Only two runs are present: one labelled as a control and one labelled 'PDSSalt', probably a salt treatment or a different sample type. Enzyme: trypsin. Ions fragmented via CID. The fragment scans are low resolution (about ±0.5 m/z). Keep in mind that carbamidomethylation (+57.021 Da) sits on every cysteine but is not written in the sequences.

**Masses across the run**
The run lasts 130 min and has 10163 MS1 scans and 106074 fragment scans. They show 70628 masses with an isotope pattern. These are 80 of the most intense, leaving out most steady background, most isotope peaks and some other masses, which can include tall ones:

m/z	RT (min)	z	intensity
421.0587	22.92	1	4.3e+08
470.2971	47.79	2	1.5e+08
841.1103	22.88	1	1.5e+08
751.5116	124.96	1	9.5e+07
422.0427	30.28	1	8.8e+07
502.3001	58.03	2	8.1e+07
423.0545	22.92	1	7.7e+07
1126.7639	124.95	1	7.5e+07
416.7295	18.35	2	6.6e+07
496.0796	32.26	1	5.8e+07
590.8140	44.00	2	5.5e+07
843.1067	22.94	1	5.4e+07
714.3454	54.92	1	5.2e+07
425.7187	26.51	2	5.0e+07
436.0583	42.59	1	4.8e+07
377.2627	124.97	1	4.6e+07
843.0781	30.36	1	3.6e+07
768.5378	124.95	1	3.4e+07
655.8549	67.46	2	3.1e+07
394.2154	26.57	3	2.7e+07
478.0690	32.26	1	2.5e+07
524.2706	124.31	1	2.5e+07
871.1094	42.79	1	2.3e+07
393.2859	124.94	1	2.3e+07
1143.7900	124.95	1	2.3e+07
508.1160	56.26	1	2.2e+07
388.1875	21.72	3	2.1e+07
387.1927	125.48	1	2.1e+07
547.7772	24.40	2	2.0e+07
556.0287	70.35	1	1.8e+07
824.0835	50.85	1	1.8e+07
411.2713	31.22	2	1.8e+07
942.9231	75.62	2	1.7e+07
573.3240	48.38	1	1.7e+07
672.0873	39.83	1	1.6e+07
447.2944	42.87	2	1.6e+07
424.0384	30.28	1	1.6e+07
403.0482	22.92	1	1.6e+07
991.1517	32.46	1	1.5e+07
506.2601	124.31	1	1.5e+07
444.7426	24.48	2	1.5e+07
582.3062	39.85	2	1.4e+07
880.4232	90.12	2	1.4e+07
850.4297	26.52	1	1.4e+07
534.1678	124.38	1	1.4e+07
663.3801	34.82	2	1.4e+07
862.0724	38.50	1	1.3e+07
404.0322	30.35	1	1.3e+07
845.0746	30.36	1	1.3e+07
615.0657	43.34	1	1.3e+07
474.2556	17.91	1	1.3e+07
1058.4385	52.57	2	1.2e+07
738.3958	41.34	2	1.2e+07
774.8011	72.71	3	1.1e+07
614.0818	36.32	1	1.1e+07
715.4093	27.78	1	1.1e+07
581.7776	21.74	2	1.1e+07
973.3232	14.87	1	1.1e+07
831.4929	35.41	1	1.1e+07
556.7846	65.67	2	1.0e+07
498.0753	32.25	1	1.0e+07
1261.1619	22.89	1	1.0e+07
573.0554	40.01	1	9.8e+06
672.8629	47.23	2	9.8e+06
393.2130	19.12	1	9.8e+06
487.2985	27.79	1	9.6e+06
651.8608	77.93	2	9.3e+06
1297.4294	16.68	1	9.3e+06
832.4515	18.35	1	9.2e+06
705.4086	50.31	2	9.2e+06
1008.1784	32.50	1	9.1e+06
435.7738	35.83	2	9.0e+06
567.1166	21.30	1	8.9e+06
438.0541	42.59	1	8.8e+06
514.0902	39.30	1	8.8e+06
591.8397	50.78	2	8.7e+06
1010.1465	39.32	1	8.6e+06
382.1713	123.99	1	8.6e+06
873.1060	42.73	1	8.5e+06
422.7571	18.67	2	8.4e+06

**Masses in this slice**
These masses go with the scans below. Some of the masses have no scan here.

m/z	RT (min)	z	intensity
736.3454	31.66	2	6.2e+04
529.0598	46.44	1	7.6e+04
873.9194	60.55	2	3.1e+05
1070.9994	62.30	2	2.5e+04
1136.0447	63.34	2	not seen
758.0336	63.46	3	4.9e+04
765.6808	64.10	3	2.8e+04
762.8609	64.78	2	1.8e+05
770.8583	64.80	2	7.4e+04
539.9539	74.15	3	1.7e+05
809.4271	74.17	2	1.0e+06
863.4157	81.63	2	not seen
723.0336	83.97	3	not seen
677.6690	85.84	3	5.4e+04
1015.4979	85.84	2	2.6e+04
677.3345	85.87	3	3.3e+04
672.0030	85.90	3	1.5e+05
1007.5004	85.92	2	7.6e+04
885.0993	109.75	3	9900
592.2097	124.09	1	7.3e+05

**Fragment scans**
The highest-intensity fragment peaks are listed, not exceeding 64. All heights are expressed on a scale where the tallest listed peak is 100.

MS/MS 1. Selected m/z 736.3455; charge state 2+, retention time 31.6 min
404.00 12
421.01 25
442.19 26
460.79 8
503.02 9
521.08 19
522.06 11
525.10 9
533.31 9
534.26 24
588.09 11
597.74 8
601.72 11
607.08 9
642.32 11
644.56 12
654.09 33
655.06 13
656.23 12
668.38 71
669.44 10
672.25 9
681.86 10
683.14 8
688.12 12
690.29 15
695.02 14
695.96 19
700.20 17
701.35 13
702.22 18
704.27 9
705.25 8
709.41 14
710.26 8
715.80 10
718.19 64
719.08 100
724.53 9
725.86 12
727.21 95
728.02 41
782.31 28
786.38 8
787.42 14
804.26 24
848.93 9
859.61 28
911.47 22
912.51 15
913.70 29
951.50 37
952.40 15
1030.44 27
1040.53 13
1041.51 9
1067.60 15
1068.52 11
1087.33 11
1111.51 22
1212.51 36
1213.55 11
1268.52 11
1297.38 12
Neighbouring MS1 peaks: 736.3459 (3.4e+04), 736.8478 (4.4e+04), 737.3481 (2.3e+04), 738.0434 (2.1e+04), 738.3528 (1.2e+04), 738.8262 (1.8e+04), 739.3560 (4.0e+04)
Identified fragments: 727.21 (prec-H2O^2+) | 668.38 (y6) | 1212.51 (y11) | 782.31 (y7) | 1030.44 (b9) | 442.19 (y4) | 804.26 (b7) | 911.47 (y8) | 1111.51 (y10) | 912.51 (y8 isotope) | 690.29 (b6) | 1040.53 (y9) | 1213.55 (y11 isotope) | 1087.33 (b10) | 669.44 (y6 isotope) | 672.25 (b6-H2O) | 1041.51 (y9 isotope) | 533.31 (a5) | 786.38 (b7-H2O)
Suggested sequence: MQTAEENPEGPIR 99%

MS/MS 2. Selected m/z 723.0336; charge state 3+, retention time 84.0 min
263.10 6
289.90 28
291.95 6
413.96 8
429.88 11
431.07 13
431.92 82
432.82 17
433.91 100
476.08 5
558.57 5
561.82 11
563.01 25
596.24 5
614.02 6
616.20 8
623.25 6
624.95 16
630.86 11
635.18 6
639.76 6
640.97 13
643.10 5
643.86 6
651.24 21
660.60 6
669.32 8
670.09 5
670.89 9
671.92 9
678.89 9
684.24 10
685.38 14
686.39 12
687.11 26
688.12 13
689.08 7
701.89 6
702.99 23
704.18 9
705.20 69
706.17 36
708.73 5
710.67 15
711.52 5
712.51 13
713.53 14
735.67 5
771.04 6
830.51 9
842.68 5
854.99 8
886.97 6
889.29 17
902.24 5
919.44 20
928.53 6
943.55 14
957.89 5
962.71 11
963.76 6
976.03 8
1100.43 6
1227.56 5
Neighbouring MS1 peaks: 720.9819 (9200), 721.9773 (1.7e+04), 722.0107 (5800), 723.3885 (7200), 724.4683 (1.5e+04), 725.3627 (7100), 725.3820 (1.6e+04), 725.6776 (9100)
Identified fragments: no ion series assigned
Suggested sequence: no peptide assigned

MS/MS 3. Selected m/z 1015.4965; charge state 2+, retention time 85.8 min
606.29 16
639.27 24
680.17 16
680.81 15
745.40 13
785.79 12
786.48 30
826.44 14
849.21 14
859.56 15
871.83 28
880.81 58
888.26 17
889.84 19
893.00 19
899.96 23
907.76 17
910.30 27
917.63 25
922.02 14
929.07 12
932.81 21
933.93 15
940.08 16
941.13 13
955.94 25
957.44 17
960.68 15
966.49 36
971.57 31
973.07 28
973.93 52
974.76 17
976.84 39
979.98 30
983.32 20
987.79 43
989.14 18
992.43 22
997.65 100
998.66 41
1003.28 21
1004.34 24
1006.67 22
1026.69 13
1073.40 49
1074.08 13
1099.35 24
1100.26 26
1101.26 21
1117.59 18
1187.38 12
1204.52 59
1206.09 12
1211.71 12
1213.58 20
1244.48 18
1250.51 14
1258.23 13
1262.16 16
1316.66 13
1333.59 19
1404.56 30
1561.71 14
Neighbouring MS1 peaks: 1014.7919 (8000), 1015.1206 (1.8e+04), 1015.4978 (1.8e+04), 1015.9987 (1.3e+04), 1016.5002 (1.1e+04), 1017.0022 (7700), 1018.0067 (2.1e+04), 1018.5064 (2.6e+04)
Identified fragments: 1204.52 (y10) | 1404.56 (y12) | 786.48 (y6) | 1004.34 (y8) | 639.27 (y5) | 1006.67 (prec-H2O^2+) | 1333.59 (y11) | 1117.59 (y9) | 1244.48 (b12) | 826.44 (b8)
Suggested sequence: VAINDIAESIM[Oxidation]AFNTNYK 90%

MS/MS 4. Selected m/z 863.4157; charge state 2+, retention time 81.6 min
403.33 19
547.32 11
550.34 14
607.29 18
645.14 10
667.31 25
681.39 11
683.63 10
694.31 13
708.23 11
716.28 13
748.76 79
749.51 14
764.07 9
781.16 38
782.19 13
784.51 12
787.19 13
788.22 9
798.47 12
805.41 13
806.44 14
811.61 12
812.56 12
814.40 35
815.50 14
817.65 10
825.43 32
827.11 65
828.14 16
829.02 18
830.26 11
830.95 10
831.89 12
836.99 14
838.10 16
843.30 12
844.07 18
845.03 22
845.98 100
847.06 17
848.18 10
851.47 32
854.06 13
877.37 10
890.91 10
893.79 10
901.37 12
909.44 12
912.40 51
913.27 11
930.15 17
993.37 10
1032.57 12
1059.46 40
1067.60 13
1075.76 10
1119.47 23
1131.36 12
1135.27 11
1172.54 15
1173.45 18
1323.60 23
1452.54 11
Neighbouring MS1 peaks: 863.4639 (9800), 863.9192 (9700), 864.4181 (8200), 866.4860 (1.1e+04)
Identified fragments: 748.76 (y13^2+) | 912.40 (y8) | 1059.46 (y9) | 814.40 (b7) | 825.43 (y7) | 667.31 (b6) | 1119.47 (b10) | 1323.60 (b12) | 403.33 (y3) | 607.29 (y5) | 1172.54 (y10) | 815.50 (b7 isotope) | 550.34 (y4) | 694.31 (y6) | 1032.57 (b9) | 901.37 (b8) | 1452.54 (b13) | 913.27 (y8 isotope)
Suggested sequence: DNPNLLFSMSGFEVR 99%

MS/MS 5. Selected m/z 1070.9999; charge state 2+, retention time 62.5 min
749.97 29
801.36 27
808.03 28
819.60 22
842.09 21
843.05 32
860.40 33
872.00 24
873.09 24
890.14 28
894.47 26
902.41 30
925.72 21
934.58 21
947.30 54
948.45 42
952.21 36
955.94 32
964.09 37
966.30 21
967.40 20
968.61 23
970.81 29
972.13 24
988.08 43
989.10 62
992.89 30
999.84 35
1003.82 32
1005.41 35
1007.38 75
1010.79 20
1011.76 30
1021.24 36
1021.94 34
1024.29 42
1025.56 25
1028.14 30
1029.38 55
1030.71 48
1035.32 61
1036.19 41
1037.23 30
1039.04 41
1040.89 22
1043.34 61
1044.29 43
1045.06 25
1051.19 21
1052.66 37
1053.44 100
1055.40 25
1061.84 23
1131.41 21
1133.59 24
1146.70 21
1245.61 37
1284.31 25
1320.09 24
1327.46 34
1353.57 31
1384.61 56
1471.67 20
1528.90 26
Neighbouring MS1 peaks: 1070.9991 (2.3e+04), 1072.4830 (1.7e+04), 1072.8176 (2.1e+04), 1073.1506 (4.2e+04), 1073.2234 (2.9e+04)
Identified fragments: 1384.61 (y12) | 988.08 (y8) | 1327.46 (y11) | 873.09 (y7) | 1061.84 (prec-H2O^2+) | 1471.67 (y13)
Suggested sequence: QILEEGSGPEIDDYYADVK 90%

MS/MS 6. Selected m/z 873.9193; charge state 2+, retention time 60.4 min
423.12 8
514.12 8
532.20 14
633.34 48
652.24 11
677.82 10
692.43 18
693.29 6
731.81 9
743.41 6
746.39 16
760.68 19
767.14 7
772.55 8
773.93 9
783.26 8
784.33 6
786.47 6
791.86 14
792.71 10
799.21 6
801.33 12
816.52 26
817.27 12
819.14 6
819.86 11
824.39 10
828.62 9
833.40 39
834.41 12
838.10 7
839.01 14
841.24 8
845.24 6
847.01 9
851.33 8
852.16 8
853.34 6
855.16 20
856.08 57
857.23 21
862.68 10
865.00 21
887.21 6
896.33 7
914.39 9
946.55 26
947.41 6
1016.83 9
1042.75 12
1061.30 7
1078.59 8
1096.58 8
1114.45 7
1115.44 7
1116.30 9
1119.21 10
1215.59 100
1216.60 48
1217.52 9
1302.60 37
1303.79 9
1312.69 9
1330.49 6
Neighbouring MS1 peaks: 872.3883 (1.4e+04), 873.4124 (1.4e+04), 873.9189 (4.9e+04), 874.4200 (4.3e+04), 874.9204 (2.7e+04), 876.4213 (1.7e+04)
Identified fragments: 1215.59 (y11) | 1216.60 (y11 isotope) | 633.34 (y5) | 833.40 (y7) | 1302.60 (y12) | 946.55 (y8) | 865.00 (prec-H2O^2+) | 746.39 (y6) | 532.20 (b6) | 801.33 (b9) | 834.41 (y7 isotope) | 914.39 (b10) | 731.81 (y13^2+) | 1303.79 (y12 isotope) | 514.12 (b6-H2O) | 783.26 (b9-H2O) | 1096.58 (b12-H2O) | 1114.45 (b12) | 896.33 (b10-H2O) | 947.41 (y8 isotope) | 1330.49 (b14)
Suggested sequence: GGIGCSPGDLSISELER 99%

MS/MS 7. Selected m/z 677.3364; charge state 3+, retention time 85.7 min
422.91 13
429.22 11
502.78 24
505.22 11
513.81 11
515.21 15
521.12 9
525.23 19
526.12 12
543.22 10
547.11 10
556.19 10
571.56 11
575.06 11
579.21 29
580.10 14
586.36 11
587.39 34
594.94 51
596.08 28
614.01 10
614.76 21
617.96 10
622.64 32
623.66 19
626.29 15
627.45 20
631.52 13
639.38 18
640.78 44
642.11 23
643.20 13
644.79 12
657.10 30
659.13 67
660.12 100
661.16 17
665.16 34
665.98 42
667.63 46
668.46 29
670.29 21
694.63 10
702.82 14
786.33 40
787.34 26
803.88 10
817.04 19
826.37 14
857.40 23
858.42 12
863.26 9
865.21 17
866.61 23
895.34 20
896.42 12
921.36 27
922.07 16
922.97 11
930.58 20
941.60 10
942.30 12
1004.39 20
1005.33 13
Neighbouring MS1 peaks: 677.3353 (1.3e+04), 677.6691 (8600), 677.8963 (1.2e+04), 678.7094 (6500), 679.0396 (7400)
The same neutral mass as scan 3, at another charge and at about the same time. Shared peaks include that scan's b8, y5, y6 and y8.
Identified fragments: 667.63 (y11^2+) | 786.33 (y6) | 587.39 (b11^2+) | 622.64 (b12^2+) | 787.34 (y6 isotope) | 857.40 (y7) | 930.58 (y16^2+) | 1004.39 (y8) | 817.04 (y14^2+) | 525.23 (y4) | 639.38 (y5) | 626.29 (b6) | 702.82 (y12^2+) | 826.37 (b8) | 1005.33 (y8 isotope) | 858.42 (y7 isotope) | 513.81 (b10^2+) | 803.88 (b15^2+)
Suggested sequence: VAINDIAESIM[Oxidation]AFNTNYK 99%

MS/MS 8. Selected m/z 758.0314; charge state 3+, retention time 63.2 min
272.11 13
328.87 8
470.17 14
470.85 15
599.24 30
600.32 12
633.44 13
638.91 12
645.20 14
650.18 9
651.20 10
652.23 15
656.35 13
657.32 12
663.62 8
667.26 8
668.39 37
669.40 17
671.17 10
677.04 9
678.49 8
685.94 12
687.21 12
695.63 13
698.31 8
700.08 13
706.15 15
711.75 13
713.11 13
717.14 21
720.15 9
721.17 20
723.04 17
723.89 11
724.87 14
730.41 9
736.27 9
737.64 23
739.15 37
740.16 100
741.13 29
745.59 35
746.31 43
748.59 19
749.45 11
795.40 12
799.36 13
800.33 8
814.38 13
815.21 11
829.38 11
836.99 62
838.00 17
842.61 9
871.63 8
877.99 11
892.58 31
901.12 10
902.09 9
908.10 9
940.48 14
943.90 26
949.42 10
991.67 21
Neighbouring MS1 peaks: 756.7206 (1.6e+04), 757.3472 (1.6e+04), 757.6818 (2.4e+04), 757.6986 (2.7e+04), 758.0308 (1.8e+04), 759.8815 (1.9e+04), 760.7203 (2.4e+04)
Identified fragments: 836.99 (b15^2+) | 739.15 (y13^2+) | 892.58 (y16-H2O^2+) | 599.24 (y5) | 470.17 (b4) | 814.38 (y7) | 272.11 (y2) | 795.40 (b7) | 638.91 (y11^2+) | 600.32 (y5 isotope) | 678.49 (b6-H2O)
Suggested sequence: ELINPEVTVTMTENTPDDPR at M+1 85%

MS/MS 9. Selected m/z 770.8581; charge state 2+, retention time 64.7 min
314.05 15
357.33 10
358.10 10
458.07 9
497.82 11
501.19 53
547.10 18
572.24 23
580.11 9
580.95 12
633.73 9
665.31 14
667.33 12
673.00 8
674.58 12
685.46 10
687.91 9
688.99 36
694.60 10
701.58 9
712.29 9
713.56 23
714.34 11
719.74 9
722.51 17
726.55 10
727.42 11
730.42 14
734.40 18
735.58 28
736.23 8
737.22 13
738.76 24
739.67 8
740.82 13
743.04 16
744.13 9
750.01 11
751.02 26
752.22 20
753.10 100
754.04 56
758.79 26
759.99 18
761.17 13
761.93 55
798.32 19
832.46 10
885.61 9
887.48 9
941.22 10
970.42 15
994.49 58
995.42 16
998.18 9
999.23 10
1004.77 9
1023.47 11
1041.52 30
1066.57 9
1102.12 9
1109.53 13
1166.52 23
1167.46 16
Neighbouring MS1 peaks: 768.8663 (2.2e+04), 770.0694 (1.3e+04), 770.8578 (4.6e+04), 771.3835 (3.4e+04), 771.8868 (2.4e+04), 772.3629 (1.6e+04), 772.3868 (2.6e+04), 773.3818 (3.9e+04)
Identified fragments: 994.49 (y8) | 761.93 (prec-H2O^2+) | 1166.52 (y10) | 798.32 (y6) | 547.10 (b5) | 995.42 (y8 isotope) | 1167.46 (y10 isotope) | 665.31 (y11^2+) | 1109.53 (y9) | 497.82 (y8^2+) | 727.42 (y5)
Suggested sequence: NPYGDPVAM[Oxidation]LEYR 99%

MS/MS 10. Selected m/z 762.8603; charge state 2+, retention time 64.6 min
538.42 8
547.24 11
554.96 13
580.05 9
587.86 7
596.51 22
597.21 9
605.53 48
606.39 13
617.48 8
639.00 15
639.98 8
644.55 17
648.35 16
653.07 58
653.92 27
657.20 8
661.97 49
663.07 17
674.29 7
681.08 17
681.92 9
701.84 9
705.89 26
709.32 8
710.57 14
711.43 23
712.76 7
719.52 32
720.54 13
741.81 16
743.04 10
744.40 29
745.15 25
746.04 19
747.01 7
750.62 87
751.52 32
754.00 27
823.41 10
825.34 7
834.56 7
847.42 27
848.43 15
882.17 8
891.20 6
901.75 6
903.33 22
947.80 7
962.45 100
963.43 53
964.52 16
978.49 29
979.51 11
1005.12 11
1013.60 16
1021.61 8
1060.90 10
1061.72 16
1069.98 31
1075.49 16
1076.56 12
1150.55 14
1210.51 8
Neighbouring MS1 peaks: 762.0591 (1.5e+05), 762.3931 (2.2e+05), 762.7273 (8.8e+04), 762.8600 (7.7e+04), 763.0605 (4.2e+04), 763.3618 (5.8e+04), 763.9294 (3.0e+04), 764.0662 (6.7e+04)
Compared with scan 9, the neutral mass is about 16.00 Da lighter. Shared peaks include scan 9's b5. Shifted by that mass: scan 9's y5 to 711.43, y8 to 978.49, y10 to 1150.55.
Identified fragments: 978.49 (y8) | 754.00 (prec-H2O^2+) | 705.89 (y12^2+) | 711.43 (y5) | 1150.55 (y10) | 547.24 (b5) | 979.51 (y8 isotope)
Suggested sequence: NPYGDPVAMLEYR 90%

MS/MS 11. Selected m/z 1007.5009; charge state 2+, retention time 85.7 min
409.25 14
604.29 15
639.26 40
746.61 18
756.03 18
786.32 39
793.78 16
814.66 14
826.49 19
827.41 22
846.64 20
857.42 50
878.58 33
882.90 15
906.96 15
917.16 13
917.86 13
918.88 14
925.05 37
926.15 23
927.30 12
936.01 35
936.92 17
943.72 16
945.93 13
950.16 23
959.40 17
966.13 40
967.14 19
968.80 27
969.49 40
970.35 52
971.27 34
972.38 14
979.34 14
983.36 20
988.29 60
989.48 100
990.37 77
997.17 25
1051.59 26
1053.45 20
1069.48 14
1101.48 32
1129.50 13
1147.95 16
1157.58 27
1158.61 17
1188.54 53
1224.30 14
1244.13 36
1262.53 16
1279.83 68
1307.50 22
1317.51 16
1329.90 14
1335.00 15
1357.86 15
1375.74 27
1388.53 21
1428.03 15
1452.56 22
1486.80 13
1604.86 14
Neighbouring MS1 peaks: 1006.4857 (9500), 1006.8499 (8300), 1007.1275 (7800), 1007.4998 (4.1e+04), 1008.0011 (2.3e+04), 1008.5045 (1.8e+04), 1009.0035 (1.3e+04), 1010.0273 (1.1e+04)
Relative to scan 3, the neutral mass is about 15.99 Da lighter. Shared peaks include scan 3's b8, y5 and y6. Moved by the same mass: scan 3's y8 to 988.29, y9 to 1101.48, y10 to 1188.54, y11 to 1317.51, y12 to 1388.53.
Identified fragments: 988.29 (y8) | 1188.54 (y10) | 857.42 (y7) | 639.26 (y5) | 786.32 (y6) | 1101.48 (y9) | 1157.58 (b11) | 1375.74 (b13) | 1388.53 (y12) | 826.49 (b8) | 1158.61 (b11 isotope) | 1317.51 (y11)
Suggested sequence: VAINDIAESIMAFNTNYK 90%

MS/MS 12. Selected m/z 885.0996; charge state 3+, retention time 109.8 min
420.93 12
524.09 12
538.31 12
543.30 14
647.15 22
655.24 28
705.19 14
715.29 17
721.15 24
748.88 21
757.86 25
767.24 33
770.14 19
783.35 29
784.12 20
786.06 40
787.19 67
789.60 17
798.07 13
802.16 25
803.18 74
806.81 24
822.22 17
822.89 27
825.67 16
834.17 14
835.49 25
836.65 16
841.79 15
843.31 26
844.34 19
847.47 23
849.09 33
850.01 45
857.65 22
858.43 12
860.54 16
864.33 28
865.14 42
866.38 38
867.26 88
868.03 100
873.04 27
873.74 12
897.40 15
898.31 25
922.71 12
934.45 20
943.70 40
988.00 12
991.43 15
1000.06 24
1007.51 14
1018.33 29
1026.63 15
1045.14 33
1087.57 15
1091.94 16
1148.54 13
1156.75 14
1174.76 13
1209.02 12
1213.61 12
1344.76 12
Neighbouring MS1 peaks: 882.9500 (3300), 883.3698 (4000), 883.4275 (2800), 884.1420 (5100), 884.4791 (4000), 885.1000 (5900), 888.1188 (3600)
Identified fragments: 943.70 (y18^2+) | 786.06 (y15^2+) | 655.24 (b6 or y12^2+) | 1000.06 (y19^2+) | 647.15 (y6) | 897.40 (y8 or b8) | 1156.75 (y22^2+) | 922.71 (b18^2+) | 1344.76 (b13)
Suggested sequence: DLLIEAIEDAGFGADLISYGDDVNK 90%

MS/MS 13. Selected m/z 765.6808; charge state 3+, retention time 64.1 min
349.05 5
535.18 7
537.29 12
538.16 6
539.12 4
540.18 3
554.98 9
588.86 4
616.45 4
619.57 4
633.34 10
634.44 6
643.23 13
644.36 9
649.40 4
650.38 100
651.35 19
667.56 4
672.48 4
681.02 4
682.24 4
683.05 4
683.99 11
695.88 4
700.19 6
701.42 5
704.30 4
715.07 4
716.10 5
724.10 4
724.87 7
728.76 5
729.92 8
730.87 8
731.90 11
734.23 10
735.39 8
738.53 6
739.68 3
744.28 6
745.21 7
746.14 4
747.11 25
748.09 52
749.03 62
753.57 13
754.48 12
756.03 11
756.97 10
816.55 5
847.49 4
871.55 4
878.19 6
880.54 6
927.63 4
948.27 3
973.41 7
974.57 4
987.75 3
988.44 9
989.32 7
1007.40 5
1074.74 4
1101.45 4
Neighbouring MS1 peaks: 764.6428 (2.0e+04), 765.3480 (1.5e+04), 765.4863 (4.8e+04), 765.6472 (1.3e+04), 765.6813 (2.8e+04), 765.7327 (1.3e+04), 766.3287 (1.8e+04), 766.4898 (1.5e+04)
Identified fragments: 734.23 (y7) | 988.44 (b9) | 729.92 (y14-H2O^2+) | 535.18 (y5) | 1007.40 (y9) | 349.05 (y3) | 1101.45 (b10) | 847.49 (y8)
Suggested sequence: LCDQVSDAVLDACLAQDADSK at M+1 90%

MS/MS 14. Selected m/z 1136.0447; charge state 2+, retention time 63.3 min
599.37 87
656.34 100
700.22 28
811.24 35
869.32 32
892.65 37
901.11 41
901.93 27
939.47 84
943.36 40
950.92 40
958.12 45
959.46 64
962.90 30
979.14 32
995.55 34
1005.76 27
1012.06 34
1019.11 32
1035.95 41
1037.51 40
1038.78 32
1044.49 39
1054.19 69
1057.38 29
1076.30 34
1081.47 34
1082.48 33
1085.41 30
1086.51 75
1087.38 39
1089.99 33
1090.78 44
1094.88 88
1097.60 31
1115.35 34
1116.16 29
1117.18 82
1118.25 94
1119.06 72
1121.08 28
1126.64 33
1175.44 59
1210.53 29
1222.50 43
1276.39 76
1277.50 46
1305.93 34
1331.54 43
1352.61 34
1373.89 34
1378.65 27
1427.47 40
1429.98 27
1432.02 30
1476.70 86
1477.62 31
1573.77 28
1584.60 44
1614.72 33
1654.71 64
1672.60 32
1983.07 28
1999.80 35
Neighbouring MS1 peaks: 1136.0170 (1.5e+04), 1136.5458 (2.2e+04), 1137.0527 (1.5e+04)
Identified fragments: 599.37 (y5) | 1476.70 (y13) | 1276.39 (y11) | 1175.44 (y10) | 1277.50 (y11 isotope) | 943.36 (y8) | 1044.49 (y9) | 1999.80 (b18) | 995.55 (b9) | 1672.60 (b15) | 1477.62 (y13 isotope) | 1210.53 (b11-NH3) | 1983.07 (b18-NH3) | 700.22 (y6)
Suggested sequence: ELINPEVTVTMTENTPDDPR 99%

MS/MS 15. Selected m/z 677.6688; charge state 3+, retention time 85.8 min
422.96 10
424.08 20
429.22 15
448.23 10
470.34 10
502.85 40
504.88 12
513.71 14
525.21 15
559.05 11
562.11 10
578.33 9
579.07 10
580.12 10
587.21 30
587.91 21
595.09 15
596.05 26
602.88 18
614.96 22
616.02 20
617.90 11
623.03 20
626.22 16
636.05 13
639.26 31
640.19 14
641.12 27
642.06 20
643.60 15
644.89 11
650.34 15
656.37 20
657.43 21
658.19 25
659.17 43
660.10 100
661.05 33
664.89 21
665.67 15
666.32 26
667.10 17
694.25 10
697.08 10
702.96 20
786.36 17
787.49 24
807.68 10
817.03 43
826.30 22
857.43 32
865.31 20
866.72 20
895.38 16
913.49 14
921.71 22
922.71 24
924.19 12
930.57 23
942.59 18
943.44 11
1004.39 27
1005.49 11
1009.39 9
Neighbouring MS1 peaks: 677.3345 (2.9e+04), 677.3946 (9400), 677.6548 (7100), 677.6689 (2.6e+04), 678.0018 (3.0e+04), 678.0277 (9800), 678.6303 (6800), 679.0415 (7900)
Identified fragments: 817.03 (y14^2+) | 502.85 (y8^2+) | 857.43 (y7) | 639.26 (y5) | 587.21 (b11^2+) | 1004.39 (y8) | 930.57 (y16^2+) | 826.30 (b8) | 623.03 (b12^2+) | 424.08 (y3) | 702.96 (y12^2+) | 602.88 (y10^2+) | 942.59 (b17^2+) | 786.36 (y6) | 626.22 (b6) | 525.21 (y4) | 640.19 (y5 isotope) | 513.71 (b10^2+) | 913.49 (b9) | 1005.49 (y8 isotope)
Suggested sequence: VAINDIAESIM[Oxidation]AFNTNYK at M+1 99%

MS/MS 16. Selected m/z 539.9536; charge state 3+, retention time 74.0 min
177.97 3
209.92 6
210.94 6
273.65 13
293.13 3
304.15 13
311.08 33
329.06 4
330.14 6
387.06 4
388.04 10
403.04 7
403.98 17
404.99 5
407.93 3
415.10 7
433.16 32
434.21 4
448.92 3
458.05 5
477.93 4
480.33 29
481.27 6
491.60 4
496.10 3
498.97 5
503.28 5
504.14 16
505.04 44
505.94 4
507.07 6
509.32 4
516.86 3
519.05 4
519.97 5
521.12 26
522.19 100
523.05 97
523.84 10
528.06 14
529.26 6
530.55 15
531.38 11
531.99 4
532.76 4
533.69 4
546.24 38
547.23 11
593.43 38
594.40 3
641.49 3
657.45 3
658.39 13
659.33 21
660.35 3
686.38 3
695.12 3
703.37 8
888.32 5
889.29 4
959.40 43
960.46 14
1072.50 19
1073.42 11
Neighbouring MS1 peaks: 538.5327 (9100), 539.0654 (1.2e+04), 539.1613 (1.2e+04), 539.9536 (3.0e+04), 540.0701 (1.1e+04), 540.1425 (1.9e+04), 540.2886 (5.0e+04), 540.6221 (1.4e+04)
Identified fragments: 959.40 (b9) | 593.43 (b11^2+) | 546.24 (y4) | 433.16 (y3) | 480.33 (b9^2+) | 659.33 (y5) | 1072.50 (b10) | 658.39 (b6) | 304.15 (y2) | 273.65 (y4^2+ or b5^2+) | 547.23 (y4 isotope) | 703.37 (y12^2+) | 888.32 (b8) | 434.21 (y3 isotope) | 660.35 (y5 isotope)
Suggested sequence: VLNFAIDDAILEER 99%

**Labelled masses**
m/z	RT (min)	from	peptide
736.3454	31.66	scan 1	MQTAEENPEGPIR
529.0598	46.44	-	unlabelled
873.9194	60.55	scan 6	GGIGCSPGDLSISELER
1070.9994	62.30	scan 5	QILEEGSGPEIDDYYADVK
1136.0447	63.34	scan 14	ELINPEVTVTMTENTPDDPR
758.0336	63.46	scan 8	ELINPEVTVTMTENTPDDPR at M+1
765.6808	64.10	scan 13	LCDQVSDAVLDACLAQDADSK at M+1
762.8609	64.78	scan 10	NPYGDPVAMLEYR
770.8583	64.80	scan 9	NPYGDPVAM[Oxidation]LEYR
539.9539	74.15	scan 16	VLNFAIDDAILEER
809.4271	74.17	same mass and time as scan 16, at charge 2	VLNFAIDDAILEER
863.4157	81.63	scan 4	DNPNLLFSMSGFEVR
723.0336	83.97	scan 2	unlabelled
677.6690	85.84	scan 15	VAINDIAESIM[Oxidation]AFNTNYK at M+1
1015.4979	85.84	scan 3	VAINDIAESIM[Oxidation]AFNTNYK
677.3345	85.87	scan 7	VAINDIAESIM[Oxidation]AFNTNYK
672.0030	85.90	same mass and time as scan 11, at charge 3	VAINDIAESIMAFNTNYK
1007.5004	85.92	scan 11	VAINDIAESIMAFNTNYK
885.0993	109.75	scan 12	DLLIEAIEDAGFGADLISYGDDVNK
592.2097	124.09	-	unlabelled